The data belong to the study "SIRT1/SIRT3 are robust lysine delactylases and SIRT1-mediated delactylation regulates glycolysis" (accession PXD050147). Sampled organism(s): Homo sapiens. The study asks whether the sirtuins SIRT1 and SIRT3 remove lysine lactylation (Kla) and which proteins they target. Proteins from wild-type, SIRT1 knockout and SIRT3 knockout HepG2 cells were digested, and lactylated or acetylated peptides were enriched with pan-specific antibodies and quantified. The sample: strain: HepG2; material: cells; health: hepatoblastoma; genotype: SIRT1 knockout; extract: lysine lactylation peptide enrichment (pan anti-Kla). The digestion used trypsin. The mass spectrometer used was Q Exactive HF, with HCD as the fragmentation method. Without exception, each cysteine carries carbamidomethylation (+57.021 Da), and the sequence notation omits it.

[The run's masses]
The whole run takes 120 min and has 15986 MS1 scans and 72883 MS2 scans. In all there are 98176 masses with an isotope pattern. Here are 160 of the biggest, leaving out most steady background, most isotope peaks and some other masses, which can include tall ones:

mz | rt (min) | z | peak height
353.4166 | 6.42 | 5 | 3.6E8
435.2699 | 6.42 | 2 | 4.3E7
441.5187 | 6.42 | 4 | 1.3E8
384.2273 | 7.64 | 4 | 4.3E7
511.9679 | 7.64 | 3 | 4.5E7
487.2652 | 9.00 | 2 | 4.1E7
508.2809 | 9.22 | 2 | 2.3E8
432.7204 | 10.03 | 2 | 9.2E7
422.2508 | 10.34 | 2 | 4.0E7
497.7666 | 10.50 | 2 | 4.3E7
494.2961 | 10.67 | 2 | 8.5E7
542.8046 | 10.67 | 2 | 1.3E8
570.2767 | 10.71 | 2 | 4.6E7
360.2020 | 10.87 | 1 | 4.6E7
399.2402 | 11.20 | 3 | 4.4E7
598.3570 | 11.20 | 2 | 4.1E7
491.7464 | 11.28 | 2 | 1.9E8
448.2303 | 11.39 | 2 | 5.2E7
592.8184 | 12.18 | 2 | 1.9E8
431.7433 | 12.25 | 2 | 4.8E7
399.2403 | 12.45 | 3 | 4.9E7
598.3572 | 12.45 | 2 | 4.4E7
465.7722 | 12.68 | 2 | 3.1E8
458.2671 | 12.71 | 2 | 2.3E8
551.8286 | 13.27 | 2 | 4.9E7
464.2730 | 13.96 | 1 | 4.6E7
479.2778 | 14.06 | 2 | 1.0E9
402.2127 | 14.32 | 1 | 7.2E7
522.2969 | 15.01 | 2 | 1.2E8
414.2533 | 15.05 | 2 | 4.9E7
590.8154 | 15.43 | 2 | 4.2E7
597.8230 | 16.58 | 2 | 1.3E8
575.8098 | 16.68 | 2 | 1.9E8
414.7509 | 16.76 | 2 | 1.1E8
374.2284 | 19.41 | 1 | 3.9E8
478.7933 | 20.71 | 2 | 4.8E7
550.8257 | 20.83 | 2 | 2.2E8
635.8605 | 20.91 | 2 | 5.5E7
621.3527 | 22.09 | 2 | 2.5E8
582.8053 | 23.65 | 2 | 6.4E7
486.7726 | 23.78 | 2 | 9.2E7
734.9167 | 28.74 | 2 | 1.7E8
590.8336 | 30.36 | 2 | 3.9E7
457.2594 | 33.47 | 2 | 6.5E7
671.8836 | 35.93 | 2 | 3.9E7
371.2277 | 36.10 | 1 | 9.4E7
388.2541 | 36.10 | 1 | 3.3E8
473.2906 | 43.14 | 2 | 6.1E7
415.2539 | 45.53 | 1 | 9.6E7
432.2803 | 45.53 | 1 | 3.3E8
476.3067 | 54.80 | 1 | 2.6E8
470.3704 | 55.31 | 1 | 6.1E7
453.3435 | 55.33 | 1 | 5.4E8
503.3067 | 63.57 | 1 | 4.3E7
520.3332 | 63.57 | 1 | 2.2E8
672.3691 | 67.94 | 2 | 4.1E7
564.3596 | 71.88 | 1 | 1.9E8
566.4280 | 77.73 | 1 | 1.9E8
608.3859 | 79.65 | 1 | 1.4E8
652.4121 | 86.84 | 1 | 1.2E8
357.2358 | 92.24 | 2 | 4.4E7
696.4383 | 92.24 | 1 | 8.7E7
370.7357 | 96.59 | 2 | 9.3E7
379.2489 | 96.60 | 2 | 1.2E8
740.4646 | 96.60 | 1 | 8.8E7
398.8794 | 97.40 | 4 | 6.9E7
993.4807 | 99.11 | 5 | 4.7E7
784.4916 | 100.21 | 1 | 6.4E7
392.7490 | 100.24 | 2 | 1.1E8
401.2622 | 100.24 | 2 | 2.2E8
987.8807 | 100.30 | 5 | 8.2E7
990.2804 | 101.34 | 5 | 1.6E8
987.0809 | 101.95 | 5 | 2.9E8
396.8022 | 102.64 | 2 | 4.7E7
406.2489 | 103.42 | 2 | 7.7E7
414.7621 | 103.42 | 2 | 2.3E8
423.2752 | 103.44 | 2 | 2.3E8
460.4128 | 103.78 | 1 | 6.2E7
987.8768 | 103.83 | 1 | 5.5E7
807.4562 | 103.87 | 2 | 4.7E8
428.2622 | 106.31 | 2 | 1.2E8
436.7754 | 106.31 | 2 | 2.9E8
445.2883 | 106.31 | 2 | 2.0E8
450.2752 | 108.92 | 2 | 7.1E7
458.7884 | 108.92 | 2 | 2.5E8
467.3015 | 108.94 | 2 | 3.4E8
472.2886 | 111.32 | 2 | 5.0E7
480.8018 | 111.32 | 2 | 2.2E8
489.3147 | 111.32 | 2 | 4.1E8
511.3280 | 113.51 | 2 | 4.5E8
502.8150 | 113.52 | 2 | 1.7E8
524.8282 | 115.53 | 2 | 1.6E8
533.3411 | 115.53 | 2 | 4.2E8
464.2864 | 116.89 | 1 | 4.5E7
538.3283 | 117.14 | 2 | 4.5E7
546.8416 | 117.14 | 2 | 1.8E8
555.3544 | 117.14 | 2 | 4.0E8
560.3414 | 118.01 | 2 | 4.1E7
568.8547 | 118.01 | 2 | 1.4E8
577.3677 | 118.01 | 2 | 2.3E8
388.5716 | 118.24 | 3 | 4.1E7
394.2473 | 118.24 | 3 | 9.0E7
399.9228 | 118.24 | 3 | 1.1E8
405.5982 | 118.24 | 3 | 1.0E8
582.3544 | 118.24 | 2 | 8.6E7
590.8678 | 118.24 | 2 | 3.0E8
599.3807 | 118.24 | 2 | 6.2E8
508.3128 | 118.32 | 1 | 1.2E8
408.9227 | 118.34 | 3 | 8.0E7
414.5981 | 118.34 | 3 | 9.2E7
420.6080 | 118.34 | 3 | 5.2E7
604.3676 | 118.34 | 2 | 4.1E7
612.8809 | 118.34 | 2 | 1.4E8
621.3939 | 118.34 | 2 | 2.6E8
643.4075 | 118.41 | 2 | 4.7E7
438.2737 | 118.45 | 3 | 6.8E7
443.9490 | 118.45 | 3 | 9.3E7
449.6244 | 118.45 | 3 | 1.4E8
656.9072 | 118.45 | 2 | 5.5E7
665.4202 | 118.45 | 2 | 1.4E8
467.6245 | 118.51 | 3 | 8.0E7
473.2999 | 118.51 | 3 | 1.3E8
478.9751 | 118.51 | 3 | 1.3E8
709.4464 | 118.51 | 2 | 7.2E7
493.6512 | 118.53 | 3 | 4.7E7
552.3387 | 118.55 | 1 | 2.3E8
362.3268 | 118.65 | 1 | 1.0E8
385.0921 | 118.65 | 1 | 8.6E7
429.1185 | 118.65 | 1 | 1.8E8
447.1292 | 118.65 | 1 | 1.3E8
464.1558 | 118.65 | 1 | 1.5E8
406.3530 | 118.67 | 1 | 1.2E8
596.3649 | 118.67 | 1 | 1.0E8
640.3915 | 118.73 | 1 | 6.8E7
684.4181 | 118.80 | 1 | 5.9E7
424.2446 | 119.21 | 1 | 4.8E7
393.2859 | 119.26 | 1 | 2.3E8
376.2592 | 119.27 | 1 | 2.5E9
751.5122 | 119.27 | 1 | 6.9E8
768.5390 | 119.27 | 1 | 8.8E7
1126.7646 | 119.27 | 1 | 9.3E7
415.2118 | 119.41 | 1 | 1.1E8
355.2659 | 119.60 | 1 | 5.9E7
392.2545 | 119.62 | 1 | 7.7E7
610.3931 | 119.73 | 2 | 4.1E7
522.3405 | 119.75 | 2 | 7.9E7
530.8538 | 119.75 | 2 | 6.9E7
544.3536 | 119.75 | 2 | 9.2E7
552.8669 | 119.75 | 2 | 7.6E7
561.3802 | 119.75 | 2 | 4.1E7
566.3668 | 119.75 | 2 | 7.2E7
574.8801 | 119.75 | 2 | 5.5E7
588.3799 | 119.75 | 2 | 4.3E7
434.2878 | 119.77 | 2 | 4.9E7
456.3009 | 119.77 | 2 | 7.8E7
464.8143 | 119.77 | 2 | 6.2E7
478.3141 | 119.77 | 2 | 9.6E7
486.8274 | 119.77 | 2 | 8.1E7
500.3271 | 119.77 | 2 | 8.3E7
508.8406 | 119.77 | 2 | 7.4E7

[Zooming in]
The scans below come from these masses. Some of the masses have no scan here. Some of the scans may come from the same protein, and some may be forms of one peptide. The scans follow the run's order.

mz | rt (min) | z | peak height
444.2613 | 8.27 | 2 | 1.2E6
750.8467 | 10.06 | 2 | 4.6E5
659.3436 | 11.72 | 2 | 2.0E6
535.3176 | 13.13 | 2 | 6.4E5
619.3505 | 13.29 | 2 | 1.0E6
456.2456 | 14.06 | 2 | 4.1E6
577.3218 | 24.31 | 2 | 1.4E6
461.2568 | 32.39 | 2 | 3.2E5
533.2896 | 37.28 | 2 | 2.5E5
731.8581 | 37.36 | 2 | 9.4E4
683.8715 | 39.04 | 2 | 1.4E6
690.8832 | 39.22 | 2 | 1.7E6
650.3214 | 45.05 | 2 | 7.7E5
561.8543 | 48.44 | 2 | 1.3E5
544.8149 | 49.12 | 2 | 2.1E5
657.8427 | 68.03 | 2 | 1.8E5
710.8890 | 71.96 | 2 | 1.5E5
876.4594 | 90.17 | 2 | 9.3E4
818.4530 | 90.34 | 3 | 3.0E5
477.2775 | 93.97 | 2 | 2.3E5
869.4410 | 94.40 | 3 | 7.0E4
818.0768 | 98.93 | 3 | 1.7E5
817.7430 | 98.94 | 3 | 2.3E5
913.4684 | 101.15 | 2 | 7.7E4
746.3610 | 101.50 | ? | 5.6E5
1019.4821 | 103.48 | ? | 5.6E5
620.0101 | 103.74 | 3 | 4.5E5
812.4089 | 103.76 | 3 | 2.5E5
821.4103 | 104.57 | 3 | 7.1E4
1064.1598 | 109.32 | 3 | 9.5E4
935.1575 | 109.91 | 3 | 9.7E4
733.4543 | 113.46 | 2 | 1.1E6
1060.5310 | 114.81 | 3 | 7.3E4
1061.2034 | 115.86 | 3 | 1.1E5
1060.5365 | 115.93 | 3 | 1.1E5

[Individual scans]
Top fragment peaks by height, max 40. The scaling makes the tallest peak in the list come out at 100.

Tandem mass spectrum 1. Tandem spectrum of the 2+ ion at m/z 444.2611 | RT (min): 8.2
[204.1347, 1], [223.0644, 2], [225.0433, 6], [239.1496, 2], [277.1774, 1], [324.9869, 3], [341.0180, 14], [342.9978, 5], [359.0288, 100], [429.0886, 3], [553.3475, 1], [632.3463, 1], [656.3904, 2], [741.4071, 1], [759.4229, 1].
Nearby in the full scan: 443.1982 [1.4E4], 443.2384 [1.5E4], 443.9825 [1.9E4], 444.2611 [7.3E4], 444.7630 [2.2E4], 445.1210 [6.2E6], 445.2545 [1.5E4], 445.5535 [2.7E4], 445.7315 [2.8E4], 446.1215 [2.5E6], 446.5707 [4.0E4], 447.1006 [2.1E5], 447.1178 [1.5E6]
Assignment: VRPK(lac)MGK (confidence 0.40) / other (confidence 0.60)
From: Splicing factor 3B subunit 2 (SF3B2, Q13435), if the peptide is right
Fragment annotation: 204.13: y2, 632.35: y5, 553.35: b4, 277.18: b4^2+, 741.41: b6, 239.15: b2-NH3

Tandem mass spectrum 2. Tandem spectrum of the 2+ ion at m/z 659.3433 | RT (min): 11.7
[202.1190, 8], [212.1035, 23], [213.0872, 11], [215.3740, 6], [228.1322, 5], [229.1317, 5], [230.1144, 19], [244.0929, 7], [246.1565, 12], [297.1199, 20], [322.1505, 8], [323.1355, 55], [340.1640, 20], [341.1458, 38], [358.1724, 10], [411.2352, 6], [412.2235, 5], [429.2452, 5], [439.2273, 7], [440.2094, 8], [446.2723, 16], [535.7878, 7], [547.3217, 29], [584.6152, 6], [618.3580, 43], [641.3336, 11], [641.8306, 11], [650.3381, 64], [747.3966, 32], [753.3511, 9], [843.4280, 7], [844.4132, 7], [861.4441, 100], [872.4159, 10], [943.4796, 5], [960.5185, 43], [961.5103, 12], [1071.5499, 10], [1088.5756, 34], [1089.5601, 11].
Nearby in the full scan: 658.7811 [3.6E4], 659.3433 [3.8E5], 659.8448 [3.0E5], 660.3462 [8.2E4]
Assignment: QTQVNEATK(lac)AR (confidence 0.75) / other (confidence 0.25)
From: U4/U6 small nuclear ribonucleoprotein Prp31 (PRPF31, Q8WWY3), if the peptide is right
Fragment annotation: 246.16: y2, 446.27: y3, 547.32: y4, 618.36: y5, 747.40: y6, 861.44: y7, 960.52: y8, 1088.58: y9, 230.11: b2, 358.17: b3, 872.42: b8, 229.13: y2-NH3, 429.25: y3-NH3, 843.43: y7-H2O, 844.41: y7-NH3, 943.48: y8-NH3, 1071.55: y9-NH3, 535.79: y9-H2O^2+, 212.10: b2-H2O, 213.09: b2-NH3, 340.16: b3-H2O, 341.15: b3-NH3, 439.23: b4-H2O, 440.21: b4-NH3, 753.35: b7-H2O, 202.12: a2, 650.34: parent-H2O^2+, 244.09: internal-NE

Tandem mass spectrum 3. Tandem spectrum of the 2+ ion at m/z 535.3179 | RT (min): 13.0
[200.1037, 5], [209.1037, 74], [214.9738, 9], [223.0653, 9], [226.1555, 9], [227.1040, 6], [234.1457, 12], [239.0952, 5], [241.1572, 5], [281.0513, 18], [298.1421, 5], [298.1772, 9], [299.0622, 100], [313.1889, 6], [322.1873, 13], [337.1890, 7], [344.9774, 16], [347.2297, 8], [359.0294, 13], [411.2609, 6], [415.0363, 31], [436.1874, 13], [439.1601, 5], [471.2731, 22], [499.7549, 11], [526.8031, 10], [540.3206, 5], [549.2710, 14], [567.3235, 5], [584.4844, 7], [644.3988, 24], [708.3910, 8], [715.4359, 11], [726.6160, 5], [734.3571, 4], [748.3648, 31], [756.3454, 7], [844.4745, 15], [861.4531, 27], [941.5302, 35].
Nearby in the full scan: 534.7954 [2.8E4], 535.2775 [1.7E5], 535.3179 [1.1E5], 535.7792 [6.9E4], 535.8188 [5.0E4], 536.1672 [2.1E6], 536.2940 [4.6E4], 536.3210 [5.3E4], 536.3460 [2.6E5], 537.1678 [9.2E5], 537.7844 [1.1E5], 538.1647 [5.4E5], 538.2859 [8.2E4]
Assignment: KPEAPK(lac)LSK (confidence 0.75) / other (confidence 0.25)
From: Splicing factor 3B subunit 2 (SF3B2, Q13435), if the peptide is right
Fragment annotation: 234.15: y2, 347.23: y3, 644.40: y5, 715.44: y6, 844.47: y7, 941.53: y8, 471.27: y8^2+, 226.16: b2, 337.19: b3-H2O, 526.80: parent-NH3^2+, 298.14: internal-PEA, 411.26: internal-PK(lac)L, 708.39: internal-PEAPK(lac)L

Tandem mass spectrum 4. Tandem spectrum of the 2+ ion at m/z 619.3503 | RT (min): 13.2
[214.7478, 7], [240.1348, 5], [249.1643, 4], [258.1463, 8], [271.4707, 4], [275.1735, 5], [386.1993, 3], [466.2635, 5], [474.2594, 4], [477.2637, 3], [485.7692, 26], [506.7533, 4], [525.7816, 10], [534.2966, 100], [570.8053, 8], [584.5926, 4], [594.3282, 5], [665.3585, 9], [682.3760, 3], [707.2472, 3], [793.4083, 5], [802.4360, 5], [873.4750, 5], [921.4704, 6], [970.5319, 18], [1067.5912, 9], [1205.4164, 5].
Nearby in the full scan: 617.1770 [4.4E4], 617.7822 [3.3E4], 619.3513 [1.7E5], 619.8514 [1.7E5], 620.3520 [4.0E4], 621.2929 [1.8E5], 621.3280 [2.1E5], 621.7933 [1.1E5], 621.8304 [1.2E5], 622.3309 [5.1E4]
Assignment: VAPPAK(lac)QAQQK (confidence 0.90)
From: Bromodomain-containing protein 3 (BRD3, Q15059)
Fragment annotation: 275.17: y2, 474.26: y4, 802.44: y6, 873.48: y7, 970.53: y8, 485.77: y8^2+, 1067.59: y9, 534.30: y9^2+, 258.15: y2-NH3, 386.20: y3-NH3, 477.26: y8-NH3^2+, 525.78: y9-NH3^2+, 466.26: internal-PPAK(lac), 594.33: internal-PPAK(lac)Q, 665.36: internal-PPAK(lac)QA

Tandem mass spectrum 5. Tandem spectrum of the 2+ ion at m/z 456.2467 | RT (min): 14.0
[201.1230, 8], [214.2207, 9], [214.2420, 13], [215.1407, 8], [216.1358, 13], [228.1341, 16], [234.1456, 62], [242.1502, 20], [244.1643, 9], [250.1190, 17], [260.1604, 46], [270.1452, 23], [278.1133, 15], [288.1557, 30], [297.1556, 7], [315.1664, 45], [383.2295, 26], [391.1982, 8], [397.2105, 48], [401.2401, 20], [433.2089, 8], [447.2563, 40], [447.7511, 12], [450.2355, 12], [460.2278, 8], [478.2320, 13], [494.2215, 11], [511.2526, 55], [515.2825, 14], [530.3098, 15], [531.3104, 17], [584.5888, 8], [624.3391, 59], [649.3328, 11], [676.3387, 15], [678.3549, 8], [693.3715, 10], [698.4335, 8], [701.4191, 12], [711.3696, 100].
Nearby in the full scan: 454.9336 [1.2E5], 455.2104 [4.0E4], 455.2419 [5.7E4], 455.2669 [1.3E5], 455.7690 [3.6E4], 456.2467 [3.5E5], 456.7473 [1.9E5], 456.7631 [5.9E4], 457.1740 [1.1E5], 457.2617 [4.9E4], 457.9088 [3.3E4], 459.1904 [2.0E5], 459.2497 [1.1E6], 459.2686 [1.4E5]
Assignment: K(lac)SINYSK (confidence 0.90)
From: Lymphoid-specific helicase (HELLS, Q9NRZ9)
Fragment annotation: 234.15: y2, 397.21: y3, 511.25: y4, 624.34: y5, 711.37: y6, 288.16: b2, 401.24: b3, 515.28: b4, 678.35: b5, 216.14: y2-H2O, 494.22: y4-NH3, 270.15: b2-H2O, 383.23: b3-H2O, 260.16: a2, 201.12: internal-SI, 228.13: internal-IN, 250.12: internal-NY-CO, 278.11: internal-NY, 297.16: internal-SIN-H2O, 315.17: internal-SIN, 391.20: internal-INY, 478.23: internal-SINY

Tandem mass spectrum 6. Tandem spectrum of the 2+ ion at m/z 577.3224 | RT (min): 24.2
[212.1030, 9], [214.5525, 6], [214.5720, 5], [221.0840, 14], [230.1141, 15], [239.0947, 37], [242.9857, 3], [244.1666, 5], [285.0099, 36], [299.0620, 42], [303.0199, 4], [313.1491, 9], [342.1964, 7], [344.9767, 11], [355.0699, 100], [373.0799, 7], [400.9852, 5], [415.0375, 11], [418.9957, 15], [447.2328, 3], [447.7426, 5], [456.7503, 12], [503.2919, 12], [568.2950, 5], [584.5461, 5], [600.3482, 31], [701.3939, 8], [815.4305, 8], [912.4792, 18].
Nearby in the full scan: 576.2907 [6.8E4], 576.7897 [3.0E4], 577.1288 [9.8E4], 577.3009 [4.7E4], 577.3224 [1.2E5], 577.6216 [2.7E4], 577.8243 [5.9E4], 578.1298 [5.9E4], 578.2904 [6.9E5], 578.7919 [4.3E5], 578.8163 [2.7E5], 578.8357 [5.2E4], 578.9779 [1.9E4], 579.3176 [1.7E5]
Assignment: GLAPNTPGK(lac)AR (confidence 0.85) / other (confidence 0.15)
From: Protein regulator of cytokinesis 1 (PRC1, O43663)
Fragment annotation: 503.29: y4, 600.35: y5, 701.39: y6, 815.43: y7, 912.48: y8, 456.75: y8^2+, 342.20: y6-H2O^2+, 447.74: y8-H2O^2+, 313.15: internal-PNT

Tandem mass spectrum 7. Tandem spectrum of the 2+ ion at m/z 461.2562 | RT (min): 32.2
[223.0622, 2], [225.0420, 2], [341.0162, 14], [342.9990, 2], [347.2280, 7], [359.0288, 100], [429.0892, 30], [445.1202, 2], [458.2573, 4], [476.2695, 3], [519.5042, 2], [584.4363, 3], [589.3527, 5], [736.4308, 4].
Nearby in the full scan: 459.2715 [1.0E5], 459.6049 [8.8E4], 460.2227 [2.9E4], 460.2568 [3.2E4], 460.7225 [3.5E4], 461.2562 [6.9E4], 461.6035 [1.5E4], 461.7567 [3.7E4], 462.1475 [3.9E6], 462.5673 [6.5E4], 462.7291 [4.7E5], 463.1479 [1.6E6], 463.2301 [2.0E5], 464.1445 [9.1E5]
Assignment: NAFLEK(lac)K (confidence 0.35) / other (confidence 0.65)
From: M-phase phosphoprotein 8 (MPHOSPH8, Q99549), if the peptide is right
Fragment annotation: 347.23: y2, 476.27: y3, 589.35: y4, 736.43: y5, 458.26: y3-H2O

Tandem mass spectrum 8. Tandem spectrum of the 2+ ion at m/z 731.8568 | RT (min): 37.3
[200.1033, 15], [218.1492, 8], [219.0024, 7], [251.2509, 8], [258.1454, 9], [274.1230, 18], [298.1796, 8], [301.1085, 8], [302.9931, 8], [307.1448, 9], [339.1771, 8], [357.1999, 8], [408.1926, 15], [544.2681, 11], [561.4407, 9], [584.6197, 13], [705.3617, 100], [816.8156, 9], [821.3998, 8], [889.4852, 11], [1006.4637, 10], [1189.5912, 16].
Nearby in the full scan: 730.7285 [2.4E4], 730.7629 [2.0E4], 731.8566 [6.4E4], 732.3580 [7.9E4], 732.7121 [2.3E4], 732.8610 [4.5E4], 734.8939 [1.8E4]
Assignment: ICANDAIPK(lac)TCK (confidence 0.40) / other (confidence 0.60)
From: Translation machinery-associated protein 16 (TMA16, Q96EY4), if the peptide is right
Fragment annotation: 307.14: y2, 408.19: y3, 705.36: y5, 889.49: y7, 1189.59: y10, 274.12: b2, 298.18: internal-PK(lac)

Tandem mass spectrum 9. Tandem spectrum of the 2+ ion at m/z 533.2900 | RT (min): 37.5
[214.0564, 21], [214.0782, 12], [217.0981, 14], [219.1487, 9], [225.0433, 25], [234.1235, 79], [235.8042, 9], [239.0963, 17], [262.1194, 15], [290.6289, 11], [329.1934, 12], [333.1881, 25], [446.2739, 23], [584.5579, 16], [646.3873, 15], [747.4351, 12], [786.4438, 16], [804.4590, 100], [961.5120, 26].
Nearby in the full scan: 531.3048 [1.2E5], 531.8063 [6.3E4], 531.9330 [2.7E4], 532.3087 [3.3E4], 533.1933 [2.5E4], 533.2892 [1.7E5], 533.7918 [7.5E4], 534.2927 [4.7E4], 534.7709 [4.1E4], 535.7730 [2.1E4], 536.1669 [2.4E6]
Assignment: NFGTK(lac)ISAR (confidence 0.75) / other (confidence 0.25)
From: ATP-dependent 6-phosphofructokinase, platelet type (PFKP, Q01813), if the peptide is right
Fragment annotation: 333.19: y3, 446.27: y4, 646.39: y5, 747.44: y6, 804.46: y7, 262.12: b2, 786.44: y7-H2O, 234.12: a2

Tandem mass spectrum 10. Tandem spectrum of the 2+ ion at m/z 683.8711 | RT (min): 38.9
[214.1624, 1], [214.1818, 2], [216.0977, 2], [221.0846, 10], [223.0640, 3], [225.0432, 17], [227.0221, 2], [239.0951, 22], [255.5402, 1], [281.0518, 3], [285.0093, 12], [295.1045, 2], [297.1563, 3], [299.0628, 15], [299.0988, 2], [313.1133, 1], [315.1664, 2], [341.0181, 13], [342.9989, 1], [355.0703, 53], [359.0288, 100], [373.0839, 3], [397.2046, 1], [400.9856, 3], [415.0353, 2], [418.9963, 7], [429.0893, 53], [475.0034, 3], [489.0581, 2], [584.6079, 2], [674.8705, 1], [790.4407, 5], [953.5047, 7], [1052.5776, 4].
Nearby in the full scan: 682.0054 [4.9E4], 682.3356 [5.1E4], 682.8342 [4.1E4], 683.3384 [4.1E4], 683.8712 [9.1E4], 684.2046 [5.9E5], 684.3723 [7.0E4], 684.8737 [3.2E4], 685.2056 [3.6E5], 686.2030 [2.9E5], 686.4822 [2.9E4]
Assignment: QSVVYGGK(lac)STIR (confidence 0.25) / other (confidence 0.75)
From: U4/U6 small nuclear ribonucleoprotein Prp31 (PRPF31, Q8WWY3), if the peptide is right
Fragment annotation: 790.44: y7, 953.50: y8, 1052.58: y9, 216.10: b2, 315.17: b3, 297.16: b3-H2O, 397.20: b4-NH3, 674.87: parent-H2O^2+

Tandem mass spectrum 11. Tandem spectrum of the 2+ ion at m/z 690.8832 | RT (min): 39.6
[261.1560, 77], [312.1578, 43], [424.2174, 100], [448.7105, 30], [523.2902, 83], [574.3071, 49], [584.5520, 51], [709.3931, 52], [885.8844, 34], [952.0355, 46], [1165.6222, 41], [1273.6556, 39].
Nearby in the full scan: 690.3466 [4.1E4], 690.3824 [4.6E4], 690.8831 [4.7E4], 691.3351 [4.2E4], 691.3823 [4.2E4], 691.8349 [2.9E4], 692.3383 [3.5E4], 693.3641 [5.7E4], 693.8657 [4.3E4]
Assignment: TLQK(lac)QSVVYGGK picked at isotope +1 (confidence 0.40) / other (confidence 0.60)
From: U4/U6 small nuclear ribonucleoprotein Prp31 (PRPF31, Q8WWY3), if the peptide is right
Fragment annotation: 261.16: y3, 424.22: y4, 523.29: y5, 709.39: y7, 1165.62: y10, 574.31: y10-H2O^2+

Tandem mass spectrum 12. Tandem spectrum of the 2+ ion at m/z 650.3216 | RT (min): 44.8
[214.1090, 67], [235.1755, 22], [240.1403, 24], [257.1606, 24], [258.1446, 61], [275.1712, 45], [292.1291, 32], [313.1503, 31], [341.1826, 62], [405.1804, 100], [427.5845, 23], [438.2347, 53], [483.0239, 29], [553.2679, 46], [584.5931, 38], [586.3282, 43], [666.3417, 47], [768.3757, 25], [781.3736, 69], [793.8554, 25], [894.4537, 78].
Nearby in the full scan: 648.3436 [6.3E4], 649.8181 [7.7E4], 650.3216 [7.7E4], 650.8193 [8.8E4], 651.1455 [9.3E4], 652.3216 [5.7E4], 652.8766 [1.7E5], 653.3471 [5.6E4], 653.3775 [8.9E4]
Assignment: M(ox)GK(lac)IDIDYQK picked at isotope +1 (confidence 0.90)
From: Splicing factor 3B subunit 2 (SF3B2, Q13435)
Fragment annotation: 275.17: y2, 438.23: y3, 666.34: y5, 781.37: y6, 894.45: y7, 405.18: b3, 257.16: y2-H2O, 258.14: y2-NH3, 341.18: b3-CH4SO, 292.13: internal-YQ

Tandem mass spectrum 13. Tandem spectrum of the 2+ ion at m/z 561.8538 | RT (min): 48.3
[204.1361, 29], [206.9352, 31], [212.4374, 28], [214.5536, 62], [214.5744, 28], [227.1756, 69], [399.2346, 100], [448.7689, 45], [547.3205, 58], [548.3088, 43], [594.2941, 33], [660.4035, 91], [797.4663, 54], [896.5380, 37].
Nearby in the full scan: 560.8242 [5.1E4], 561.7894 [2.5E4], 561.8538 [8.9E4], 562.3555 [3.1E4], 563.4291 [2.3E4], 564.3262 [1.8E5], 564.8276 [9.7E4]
Assignment: LLVHLK(lac)ATR (confidence 0.85) / other (confidence 0.15)
From: Splicing factor 3B subunit 2 (SF3B2, Q13435)
Fragment annotation: 547.32: y4, 660.40: y5, 797.47: y6, 399.23: y6^2+, 896.54: y7, 448.77: y7^2+, 227.18: b2

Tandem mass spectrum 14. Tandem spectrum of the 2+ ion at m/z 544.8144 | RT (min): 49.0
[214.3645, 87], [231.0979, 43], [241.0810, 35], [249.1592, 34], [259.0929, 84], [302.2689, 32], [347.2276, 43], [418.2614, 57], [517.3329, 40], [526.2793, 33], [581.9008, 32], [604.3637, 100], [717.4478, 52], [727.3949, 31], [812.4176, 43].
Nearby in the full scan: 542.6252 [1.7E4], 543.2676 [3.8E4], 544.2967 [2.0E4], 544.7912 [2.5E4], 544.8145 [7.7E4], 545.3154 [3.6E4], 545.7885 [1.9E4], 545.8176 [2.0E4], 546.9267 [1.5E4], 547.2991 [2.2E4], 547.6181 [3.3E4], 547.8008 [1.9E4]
Assignment: EEILSVAK(lac)K (confidence 0.80) / EEILSVAKK(lac) (confidence 0.05)
From: Lymphoid-specific helicase (HELLS, Q9NRZ9)
Fragment annotation (top candidate): 347.23: y2, 418.26: y3, 517.33: y4, 604.36: y5, 717.45: y6, 259.09: b2, 241.08: b2-H2O, 231.10: a2

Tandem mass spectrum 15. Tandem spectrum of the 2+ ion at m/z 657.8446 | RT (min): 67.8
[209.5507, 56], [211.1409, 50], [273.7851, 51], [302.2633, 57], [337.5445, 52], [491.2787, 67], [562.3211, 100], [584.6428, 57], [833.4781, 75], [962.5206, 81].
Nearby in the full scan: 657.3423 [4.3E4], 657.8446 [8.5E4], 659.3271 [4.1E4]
Assignment: GFFEGTIASK(lac)GK picked at isotope +1 (confidence 0.40) / other (confidence 0.60)
From: Coatomer subunit alpha (COPA, P53621), if the peptide is right
Fragment annotation: 491.28: y4, 562.32: y5, 833.48: y8, 962.52: y9

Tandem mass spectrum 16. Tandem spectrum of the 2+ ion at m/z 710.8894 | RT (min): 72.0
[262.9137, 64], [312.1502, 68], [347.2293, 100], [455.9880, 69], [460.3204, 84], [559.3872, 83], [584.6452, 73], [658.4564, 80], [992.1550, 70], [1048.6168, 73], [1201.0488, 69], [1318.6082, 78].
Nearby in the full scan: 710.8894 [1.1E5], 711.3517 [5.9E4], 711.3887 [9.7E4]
Assignment: ATAENEFVVLK(lac)K (confidence 0.30) / ATAENEFVVLKK(lac) (confidence 0.10) / other (confidence 0.60)
From: Keratin, type II cuticular Hb5 (KRT85, P78386) (or a close relative), a common contaminant, if the peptide is right
Fragment annotation (top candidate): 347.23: y2, 460.32: y3, 559.39: y4, 658.46: y5, 1048.62: y8

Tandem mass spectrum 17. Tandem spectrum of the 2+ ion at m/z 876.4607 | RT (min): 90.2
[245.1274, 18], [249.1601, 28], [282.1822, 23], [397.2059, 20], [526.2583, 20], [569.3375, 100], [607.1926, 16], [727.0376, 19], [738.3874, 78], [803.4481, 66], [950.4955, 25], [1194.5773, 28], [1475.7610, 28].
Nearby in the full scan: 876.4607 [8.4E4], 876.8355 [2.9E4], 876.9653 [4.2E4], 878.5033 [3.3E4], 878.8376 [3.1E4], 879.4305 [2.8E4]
Assignment: YLPALDEFPHPPK(lac)R (confidence 0.35) / other (confidence 0.65)
From: Gem-associated protein 4 (GEMIN4, P57678), if the peptide is right
Fragment annotation: 569.34: y4, 803.45: y6, 1194.58: y9, 1475.76: y12, 738.39: y12^2+, 249.16: a2, 245.13: internal-FP, 282.18: internal-LPA, 397.21: internal-PALD

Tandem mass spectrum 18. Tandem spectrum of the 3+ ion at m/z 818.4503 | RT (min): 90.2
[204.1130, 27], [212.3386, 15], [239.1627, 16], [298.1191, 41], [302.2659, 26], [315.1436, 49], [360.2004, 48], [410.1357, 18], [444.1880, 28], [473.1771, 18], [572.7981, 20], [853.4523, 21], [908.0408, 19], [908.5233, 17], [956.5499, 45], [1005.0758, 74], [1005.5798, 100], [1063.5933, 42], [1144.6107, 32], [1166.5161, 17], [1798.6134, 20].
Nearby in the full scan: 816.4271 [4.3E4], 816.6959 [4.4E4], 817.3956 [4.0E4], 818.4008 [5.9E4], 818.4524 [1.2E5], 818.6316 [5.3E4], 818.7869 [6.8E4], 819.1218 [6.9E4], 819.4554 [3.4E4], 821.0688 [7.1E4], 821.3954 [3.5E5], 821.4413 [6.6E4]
Assignment: WQEPPPVK(lac)QVKPLPAPLDGQR picked at isotope +1 (confidence 0.20) / WQEPPPVKQVK(lac)PLPAPLDGQR picked at isotope +1 (confidence 0.20) / other (confidence 0.60)
From: U4/U6 small nuclear ribonucleoprotein Prp31 (PRPF31, Q8WWY3), if the peptide is right
Fragment annotation (top candidate): 360.20: y3, 853.45: y8, 1063.59: y10, 908.04: y16^2+, 956.55: y17^2+, 1005.08: y18^2+, 315.14: b2, 444.19: b3, 298.12: b2-NH3, 572.80: b9-H2O^2+, 1005.58: y18^2+ 13C

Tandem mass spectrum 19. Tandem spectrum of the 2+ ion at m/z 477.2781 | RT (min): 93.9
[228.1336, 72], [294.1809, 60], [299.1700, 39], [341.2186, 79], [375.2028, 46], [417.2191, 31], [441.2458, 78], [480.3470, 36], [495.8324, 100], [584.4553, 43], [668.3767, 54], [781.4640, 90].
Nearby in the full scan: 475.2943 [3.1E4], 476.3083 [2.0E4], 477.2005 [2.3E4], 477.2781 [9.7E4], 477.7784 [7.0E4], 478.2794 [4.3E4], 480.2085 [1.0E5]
Assignment: TALNLFFK (confidence 0.90)
From: Coatomer subunit alpha (COPA, P53621)
Fragment annotation: 294.18: y2, 441.25: y3, 668.38: y5, 781.46: y6, 299.17: internal-ALN, 341.22: internal-LNL, 375.20: internal-NLF

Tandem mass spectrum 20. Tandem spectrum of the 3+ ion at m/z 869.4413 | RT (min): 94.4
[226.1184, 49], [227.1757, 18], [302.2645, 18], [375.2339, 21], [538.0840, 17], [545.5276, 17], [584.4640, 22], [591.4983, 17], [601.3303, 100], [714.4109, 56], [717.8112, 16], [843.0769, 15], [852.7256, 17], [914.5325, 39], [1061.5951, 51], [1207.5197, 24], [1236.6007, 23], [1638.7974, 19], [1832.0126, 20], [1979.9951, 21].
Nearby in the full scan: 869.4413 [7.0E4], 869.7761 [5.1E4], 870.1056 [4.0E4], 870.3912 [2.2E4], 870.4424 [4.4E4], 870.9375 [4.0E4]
Assignment: KIEEAM(ox)DGSETPQLFTVLPEK(lac)R (confidence 0.40) / other (confidence 0.60)
From: Splicing factor 3B subunit 2 (SF3B2, Q13435), if the peptide is right
Fragment annotation: 375.23: y2, 601.33: y4, 714.41: y5, 914.53: y7, 1061.60: y8, 1207.52: b11, 226.12: internal-PQ

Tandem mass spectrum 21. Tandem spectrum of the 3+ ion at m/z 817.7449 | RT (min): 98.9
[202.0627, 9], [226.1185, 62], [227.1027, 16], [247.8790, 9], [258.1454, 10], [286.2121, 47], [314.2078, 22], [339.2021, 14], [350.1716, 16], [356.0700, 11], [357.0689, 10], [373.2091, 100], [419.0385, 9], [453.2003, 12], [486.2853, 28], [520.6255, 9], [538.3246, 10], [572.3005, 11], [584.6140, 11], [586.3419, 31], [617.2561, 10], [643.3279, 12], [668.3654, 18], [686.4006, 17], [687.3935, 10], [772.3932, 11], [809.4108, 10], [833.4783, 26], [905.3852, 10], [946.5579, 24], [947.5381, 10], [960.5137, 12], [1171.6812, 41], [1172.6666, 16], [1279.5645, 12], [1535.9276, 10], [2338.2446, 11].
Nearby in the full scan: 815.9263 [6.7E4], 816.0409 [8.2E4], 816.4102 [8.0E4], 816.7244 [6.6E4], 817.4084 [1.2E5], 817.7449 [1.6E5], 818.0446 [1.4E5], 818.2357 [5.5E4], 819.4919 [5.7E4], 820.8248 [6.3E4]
Assignment: K(lac)IEEAM(ox)DGSETPQLFTVLPEK picked at isotope +1 (confidence 0.90)
From: Splicing factor 3B subunit 2 (SF3B2, Q13435)
Fragment annotation: 373.21: y3, 486.29: y4, 686.40: y6, 833.48: y7, 946.56: y8, 1171.68: y10, 586.34: y10^2+, 314.21: b2, 572.30: b4, 643.33: b5, 905.39: b7, 453.20: b7^2+, 258.15: y2-H2O, 286.21: a2, 226.12: internal-PQ, 227.10: internal-PE, 339.20: internal-PQL

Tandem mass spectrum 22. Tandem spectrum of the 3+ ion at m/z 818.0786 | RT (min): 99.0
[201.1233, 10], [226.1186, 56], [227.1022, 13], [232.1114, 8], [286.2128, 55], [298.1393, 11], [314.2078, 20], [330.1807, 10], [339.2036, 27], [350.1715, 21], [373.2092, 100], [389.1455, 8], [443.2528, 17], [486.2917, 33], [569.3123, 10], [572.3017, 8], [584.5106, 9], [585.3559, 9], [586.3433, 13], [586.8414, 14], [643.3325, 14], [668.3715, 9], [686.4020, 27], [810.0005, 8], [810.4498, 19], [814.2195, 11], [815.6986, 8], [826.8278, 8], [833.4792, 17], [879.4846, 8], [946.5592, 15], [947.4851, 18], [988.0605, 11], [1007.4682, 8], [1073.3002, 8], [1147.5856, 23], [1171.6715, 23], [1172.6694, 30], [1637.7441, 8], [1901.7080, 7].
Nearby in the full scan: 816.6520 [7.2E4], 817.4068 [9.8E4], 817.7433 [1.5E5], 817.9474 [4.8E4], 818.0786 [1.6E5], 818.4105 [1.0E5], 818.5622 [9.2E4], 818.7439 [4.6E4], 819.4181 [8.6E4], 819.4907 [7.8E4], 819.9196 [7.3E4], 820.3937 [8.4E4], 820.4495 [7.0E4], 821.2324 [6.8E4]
Assignment: K(lac)IEEAM(ox)DGSETPQLFTVLPEK picked at isotope +2 (confidence 0.90)
From: Splicing factor 3B subunit 2 (SF3B2, Q13435)
Fragment annotation: 373.21: y3, 486.29: y4, 585.36: y5, 686.40: y6, 833.48: y7, 946.56: y8, 1171.67: y10, 586.34: y10^2+, 314.21: b2, 443.25: b3, 572.30: b4, 643.33: b5, 286.21: a2, 201.12: internal-TV, 226.12: internal-PQ, 227.10: internal-PE, 339.20: internal-PQL, 586.84: y10^2+ 13C, 1172.67: y10 13C

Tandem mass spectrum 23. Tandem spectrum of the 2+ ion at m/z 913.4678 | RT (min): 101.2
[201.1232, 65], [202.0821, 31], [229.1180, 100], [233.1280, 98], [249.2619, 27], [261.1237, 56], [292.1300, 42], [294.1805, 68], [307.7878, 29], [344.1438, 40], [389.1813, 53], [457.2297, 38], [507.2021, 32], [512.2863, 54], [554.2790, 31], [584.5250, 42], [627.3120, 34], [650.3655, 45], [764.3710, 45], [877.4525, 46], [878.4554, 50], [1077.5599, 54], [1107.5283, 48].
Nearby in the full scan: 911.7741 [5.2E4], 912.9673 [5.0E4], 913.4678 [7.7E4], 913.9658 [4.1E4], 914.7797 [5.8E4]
Assignment: IDIDYQK(lac)LHDAFFK picked at isotope +1 (confidence 0.90)
From: Splicing factor 3B subunit 2 (SF3B2, Q13435)
Fragment annotation: 294.18: y2, 512.29: y4, 627.31: y5, 764.37: y6, 877.45: y7, 229.12: b2, 457.23: b4, 201.12: a2, 292.13: internal-YQ, 344.14: internal-DID, 878.46: y7 13C

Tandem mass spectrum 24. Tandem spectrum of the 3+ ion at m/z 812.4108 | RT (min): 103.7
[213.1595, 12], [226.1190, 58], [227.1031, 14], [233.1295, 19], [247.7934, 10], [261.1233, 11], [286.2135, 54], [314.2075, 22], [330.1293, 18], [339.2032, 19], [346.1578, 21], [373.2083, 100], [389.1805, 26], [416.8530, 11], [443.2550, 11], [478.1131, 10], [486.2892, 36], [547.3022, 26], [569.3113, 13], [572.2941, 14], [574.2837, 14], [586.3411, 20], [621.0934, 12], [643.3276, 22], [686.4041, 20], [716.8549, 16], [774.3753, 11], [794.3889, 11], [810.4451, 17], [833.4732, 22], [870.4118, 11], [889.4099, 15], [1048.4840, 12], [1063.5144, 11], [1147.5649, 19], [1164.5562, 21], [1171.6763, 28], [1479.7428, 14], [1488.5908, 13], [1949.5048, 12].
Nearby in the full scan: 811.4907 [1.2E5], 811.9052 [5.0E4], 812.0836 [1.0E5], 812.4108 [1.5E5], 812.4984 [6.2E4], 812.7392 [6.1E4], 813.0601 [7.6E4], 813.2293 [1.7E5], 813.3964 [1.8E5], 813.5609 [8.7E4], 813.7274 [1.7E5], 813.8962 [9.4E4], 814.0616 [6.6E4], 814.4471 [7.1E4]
Assignment: K(lac)IEEAMDGSETPQLFTVLPEK picked at isotope +1 (confidence 0.90)
From: Splicing factor 3B subunit 2 (SF3B2, Q13435)
Fragment annotation: 373.21: y3, 486.29: y4, 686.40: y6, 833.47: y7, 1171.68: y10, 586.34: y10^2+, 314.21: b2, 443.26: b3, 572.29: b4, 643.33: b5, 774.38: b6, 889.41: b7, 286.21: a2, 213.16: internal-VL, 226.12: internal-PQ, 227.10: internal-PE, 330.13: internal-EEA, 339.20: internal-PQL

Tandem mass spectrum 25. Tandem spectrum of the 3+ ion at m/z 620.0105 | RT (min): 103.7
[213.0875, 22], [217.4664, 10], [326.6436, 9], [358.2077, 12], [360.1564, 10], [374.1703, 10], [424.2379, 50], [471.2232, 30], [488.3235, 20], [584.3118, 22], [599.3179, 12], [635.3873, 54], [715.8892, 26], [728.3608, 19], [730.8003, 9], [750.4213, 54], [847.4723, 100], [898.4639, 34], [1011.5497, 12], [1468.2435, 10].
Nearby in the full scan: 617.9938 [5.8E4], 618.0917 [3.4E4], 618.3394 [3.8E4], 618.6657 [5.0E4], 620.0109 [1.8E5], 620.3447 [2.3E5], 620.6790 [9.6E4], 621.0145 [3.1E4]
Assignment: GIEKPPFELPDFIK(lac)R (confidence 0.40) / other (confidence 0.60)
From: Splicing factor 3B subunit 2 (SF3B2, Q13435), if the peptide is right
Fragment annotation: 488.32: y3, 635.39: y4, 750.42: y5, 847.47: y6, 424.24: y6^2+, 715.89: y11^2+, 898.46: b8, 1011.55: b9, 358.21: y2-NH3, 213.09: internal-PD, 360.16: internal-PDF, 374.17: internal-PFE, 471.22: internal-PPFE, 584.31: internal-PPFEL

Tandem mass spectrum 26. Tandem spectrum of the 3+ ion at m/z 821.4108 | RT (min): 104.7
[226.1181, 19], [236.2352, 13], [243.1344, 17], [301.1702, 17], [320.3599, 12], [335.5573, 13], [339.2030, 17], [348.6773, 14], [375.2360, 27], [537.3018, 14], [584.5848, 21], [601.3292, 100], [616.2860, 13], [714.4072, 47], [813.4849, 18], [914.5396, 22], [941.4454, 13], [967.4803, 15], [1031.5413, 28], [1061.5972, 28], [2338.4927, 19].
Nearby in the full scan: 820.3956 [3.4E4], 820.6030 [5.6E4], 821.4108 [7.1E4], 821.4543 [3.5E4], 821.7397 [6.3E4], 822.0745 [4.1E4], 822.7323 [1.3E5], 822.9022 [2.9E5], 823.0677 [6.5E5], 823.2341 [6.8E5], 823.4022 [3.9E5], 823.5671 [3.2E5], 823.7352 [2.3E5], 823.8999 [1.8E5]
Assignment: IEEAMDGSETPQLFTVLPEK(lac)R (confidence 0.40) / other (confidence 0.60)
From: Splicing factor 3B subunit 2 (SF3B2, Q13435), if the peptide is right
Fragment annotation: 375.24: y2, 601.33: y4, 301.17: y4^2+, 714.41: y5, 813.48: y6, 914.54: y7, 1061.60: y8, 243.13: b2, 226.12: internal-PQ, 339.20: internal-PQL

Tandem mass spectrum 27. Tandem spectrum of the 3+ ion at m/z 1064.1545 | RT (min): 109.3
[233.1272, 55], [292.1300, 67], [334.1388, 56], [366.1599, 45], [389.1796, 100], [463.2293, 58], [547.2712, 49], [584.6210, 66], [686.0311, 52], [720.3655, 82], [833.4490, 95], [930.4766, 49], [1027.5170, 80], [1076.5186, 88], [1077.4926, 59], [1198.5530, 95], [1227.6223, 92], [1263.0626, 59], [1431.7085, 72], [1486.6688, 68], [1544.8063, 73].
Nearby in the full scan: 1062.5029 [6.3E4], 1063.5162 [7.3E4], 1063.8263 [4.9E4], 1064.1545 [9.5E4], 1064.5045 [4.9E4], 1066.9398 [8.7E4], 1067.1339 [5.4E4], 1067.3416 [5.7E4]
Assignment: MSFGEIEEDAYQ(deam)EDLGFSLGHLGK(lac)SGSGR picked at isotope +1 (confidence 0.40) / other (confidence 0.60)
From: U4/U6 small nuclear ribonucleoprotein Prp31 (PRPF31, Q8WWY3), if the peptide is right
Fragment annotation: 463.23: y5, 720.37: y7, 833.45: y8, 1027.52: y10, 1227.62: y12, 1431.71: y14, 1544.81: y15, 1076.52: y20^2+, 1198.55: y22^2+, 1263.06: y23^2+, 292.13: internal-SFG, 334.14: internal-FGE

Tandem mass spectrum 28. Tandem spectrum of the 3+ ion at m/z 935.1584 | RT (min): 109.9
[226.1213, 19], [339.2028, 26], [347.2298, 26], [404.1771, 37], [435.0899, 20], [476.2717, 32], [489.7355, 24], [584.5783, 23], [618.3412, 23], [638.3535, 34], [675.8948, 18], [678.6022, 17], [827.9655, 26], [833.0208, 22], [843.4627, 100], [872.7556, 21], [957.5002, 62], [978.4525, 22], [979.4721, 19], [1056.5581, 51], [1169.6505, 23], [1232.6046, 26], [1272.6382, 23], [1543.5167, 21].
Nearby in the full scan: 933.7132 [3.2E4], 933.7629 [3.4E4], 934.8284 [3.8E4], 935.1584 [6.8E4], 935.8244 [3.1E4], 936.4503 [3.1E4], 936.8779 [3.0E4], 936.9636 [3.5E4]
Assignment: SSGTASSVAFTPLQGLEIVNPQAAEK(lac)K picked at isotope +1 (confidence 0.40) / other (confidence 0.60)
From: U4/U6 small nuclear ribonucleoprotein Prp31 (PRPF31, Q8WWY3), if the peptide is right
Fragment annotation: 347.23: y2, 476.27: y3, 618.34: y5, 843.46: y7, 957.50: y8, 1056.56: y9, 1169.65: y10, 404.18: b5, 978.45: b11-H2O, 339.20: internal-PLQ, 638.35: internal-PLQGLE

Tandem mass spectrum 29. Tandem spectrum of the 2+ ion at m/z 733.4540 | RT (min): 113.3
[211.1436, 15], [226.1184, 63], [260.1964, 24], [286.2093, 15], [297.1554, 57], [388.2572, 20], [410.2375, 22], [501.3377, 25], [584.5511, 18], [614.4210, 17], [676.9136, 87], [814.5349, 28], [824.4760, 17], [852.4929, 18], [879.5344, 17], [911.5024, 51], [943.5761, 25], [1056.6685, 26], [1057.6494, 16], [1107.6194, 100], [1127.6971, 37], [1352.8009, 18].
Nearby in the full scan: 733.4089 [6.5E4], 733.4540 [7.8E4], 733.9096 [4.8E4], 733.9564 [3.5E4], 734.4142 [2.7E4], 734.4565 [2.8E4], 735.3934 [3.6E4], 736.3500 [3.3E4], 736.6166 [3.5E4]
Assignment: IPQALEK(lac)ILQLK (confidence 0.75) / other (confidence 0.25)
From: Splicing factor 3B subunit 2 (SF3B2, Q13435), if the peptide is right
Fragment annotation: 260.20: y2, 388.26: y3, 501.34: y4, 614.42: y5, 814.53: y6, 943.58: y7, 1056.67: y8, 1127.70: y9, 1352.80: y11, 676.91: y11^2+, 211.14: b2, 410.24: b4, 226.12: internal-PQ, 297.16: internal-PQA

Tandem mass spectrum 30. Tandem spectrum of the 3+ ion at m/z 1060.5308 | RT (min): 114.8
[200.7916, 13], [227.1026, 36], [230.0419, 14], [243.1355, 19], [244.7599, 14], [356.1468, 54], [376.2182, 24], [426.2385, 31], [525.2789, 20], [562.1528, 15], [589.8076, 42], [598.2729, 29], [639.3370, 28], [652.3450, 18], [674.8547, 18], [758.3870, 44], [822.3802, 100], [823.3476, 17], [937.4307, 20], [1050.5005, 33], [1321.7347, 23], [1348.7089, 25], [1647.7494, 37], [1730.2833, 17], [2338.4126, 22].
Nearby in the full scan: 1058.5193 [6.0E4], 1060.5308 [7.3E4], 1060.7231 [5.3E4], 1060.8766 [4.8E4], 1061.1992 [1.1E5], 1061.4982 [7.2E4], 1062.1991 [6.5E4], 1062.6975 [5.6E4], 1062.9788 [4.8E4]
Assignment: K(lac)GPAPELQGVEVALAPEELELDPM(ox)AMTQK (confidence 0.20) / K(lac)GPAPELQGVEVALAPEELELDPMAM(ox)TQK (confidence 0.15) / other (confidence 0.65)
From: Splicing factor 3B subunit 2 (SF3B2, Q13435), if the peptide is right
Fragment annotation (top candidate): 376.22: y3, 822.38: y7, 1050.50: y9, 1647.75: y14, 426.24: b4, 525.28: b10^2+, 589.81: b11^2+, 639.34: b12^2+, 1348.71: b13, 674.85: b13^2+, 758.39: y7-CH4SO, 227.10: internal-PE, 243.14: internal-EL, 356.15: internal-PEE, 598.27: internal-PEELE

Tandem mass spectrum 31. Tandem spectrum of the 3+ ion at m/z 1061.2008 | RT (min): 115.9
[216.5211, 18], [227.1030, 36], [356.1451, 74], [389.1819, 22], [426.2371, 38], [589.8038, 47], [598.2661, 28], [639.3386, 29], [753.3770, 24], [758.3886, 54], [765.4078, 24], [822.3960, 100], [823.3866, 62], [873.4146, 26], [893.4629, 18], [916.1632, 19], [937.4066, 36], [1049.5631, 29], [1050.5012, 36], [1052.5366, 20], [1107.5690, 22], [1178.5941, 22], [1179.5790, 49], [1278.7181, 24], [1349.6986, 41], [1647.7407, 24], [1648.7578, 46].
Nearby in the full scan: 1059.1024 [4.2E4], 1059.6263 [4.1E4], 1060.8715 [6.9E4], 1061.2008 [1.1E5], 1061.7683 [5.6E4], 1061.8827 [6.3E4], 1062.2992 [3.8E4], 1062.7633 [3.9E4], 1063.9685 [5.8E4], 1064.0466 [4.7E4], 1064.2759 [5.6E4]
Assignment: K(lac)GPAPELQGVEVALAPEELELDPMAM(ox)TQK picked at isotope +2 (confidence 0.25) / K(lac)GPAPELQGVEVALAPEELELDPM(ox)AMTQK picked at isotope +2 (confidence 0.15) / other (confidence 0.60)
From: Splicing factor 3B subunit 2 (SF3B2, Q13435), if the peptide is right
Fragment annotation (top candidate): 822.40: y7, 937.41: y8, 1050.50: y9, 1647.74: y14, 426.24: b4, 765.41: b7, 893.46: b8, 1049.56: b10, 1178.59: b11, 589.80: b11^2+, 639.34: b12^2+, 758.39: y7-CH4SO, 873.41: y8-CH4SO, 227.10: internal-PE, 356.15: internal-PEE, 598.27: internal-PEELE, 1648.76: y14 13C

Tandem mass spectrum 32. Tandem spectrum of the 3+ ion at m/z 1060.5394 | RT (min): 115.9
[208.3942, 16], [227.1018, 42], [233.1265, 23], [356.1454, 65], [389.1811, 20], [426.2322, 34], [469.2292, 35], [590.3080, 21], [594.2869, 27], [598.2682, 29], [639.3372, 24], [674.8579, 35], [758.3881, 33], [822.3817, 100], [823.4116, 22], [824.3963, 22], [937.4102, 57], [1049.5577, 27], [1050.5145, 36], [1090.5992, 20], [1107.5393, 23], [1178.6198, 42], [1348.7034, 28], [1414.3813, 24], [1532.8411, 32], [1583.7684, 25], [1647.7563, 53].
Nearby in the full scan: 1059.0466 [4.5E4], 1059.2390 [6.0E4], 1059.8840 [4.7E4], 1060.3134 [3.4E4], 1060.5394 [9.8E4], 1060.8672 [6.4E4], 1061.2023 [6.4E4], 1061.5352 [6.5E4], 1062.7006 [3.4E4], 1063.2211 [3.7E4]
Assignment: K(lac)GPAPELQGVEVALAPEELELDPMAM(ox)TQK (confidence 0.30) / other (confidence 0.70)
From: Splicing factor 3B subunit 2 (SF3B2, Q13435), if the peptide is right
Fragment annotation: 594.29: y5, 822.38: y7, 937.41: y8, 1647.76: y14, 824.40: y14^2+, 426.23: b4, 1049.56: b10, 1178.62: b11, 639.34: b12^2+, 1348.70: b13, 674.86: b13^2+, 1532.84: b15, 758.39: y7-CH4SO, 1583.77: y14-CH4SO, 227.10: internal-PE, 356.15: internal-PEE, 469.23: internal-PEEL, 598.27: internal-PEELE

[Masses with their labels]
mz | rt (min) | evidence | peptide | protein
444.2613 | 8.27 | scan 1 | VRPK(lac)MGK (only a guess) | SF3B2, if the peptide is right
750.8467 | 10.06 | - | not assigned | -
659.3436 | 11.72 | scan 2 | QTQVNEATK(lac)AR (uncertain) | PRPF31, if the peptide is right
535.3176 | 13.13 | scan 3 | KPEAPK(lac)LSK (uncertain) | SF3B2, if the peptide is right
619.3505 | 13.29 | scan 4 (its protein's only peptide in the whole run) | VAPPAK(lac)QAQQK | BRD3 (rests on one peptide)
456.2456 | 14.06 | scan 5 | K(lac)SINYSK | HELLS
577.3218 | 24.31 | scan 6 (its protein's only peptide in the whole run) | GLAPNTPGK(lac)AR | PRC1 (rests on one peptide)
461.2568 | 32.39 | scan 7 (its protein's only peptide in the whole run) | NAFLEK(lac)K (only a guess) | MPHOSPH8, if the peptide is right (rests on one peptide)
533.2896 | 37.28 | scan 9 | NFGTK(lac)ISAR (uncertain) | PFKP, if the peptide is right
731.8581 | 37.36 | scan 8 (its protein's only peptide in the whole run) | ICANDAIPK(lac)TCK (only a guess) | TMA16, if the peptide is right (rests on one peptide)
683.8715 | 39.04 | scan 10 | QSVVYGGK(lac)STIR (only a guess) | PRPF31, if the peptide is right
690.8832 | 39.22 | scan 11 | TLQK(lac)QSVVYGGK picked at isotope +1 (only a guess) | PRPF31, if the peptide is right
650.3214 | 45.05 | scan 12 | M(ox)GK(lac)IDIDYQK picked at isotope +1 | SF3B2
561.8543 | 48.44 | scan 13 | LLVHLK(lac)ATR | SF3B2
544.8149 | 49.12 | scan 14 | EEILSVAK(lac)K (site uncertain) | HELLS
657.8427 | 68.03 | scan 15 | GFFEGTIASK(lac)GK picked at isotope +1 (only a guess) | COPA, if the peptide is right
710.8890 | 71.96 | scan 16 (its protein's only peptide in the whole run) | ATAENEFVVLK(lac)K (only a guess) | KRT85 (or a close relative), a contaminant, if the peptide is right (rests on one peptide)
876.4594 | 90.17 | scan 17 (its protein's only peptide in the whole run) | YLPALDEFPHPPK(lac)R (only a guess) | GEMIN4, if the peptide is right (rests on one peptide)
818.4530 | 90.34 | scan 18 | WQEPPPVK(lac)QVKPLPAPLDGQR picked at isotope +1 (only a guess) | PRPF31, if the peptide is right
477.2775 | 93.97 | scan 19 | TALNLFFK | COPA
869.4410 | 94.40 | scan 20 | KIEEAM(ox)DGSETPQLFTVLPEK(lac)R (only a guess) | SF3B2, if the peptide is right
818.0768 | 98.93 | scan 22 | K(lac)IEEAM(ox)DGSETPQLFTVLPEK picked at isotope +2 | SF3B2
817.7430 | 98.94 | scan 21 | K(lac)IEEAM(ox)DGSETPQLFTVLPEK picked at isotope +1 | SF3B2
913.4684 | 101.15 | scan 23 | IDIDYQK(lac)LHDAFFK picked at isotope +1 | SF3B2
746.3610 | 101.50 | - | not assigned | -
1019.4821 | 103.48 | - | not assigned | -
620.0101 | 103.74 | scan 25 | GIEKPPFELPDFIK(lac)R (only a guess) | SF3B2, if the peptide is right
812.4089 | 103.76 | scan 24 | K(lac)IEEAMDGSETPQLFTVLPEK picked at isotope +1 | SF3B2
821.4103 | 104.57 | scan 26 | IEEAMDGSETPQLFTVLPEK(lac)R (only a guess) | SF3B2, if the peptide is right
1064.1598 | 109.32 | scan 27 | MSFGEIEEDAYQ(deam)EDLGFSLGHLGK(lac)SGSGR picked at isotope +1 (only a guess) | PRPF31, if the peptide is right
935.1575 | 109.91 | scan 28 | SSGTASSVAFTPLQGLEIVNPQAAEK(lac)K picked at isotope +1 (only a guess) | PRPF31, if the peptide is right
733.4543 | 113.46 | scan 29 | IPQALEK(lac)ILQLK (uncertain) | SF3B2, if the peptide is right
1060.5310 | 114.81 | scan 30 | K(lac)GPAPELQGVEVALAPEELELDPM(ox)AMTQK (only a guess) | SF3B2, if the peptide is right
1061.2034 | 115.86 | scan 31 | K(lac)GPAPELQGVEVALAPEELELDPMAM(ox)TQK picked at isotope +2 (only a guess) | SF3B2, if the peptide is right
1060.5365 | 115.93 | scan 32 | K(lac)GPAPELQGVEVALAPEELELDPMAM(ox)TQK (only a guess) | SF3B2, if the peptide is right

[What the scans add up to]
- Scans 5 and 14: 2 peptides of Lymphoid-specific helicase (HELLS, Q9NRZ9). These scans cover residues 145-153 and 514-520 of its 838 residues.
- Scans 12, 13, 21, 22, 23 and 24: 4 peptides of Splicing factor 3B subunit 2 (SF3B2, Q13435). These scans cover residues 487-495, 561-577 and 770-790 of its 895 residues. Scans 1, 3, 20, 25, 26, 29, 30, 31 and 32 may belong here too.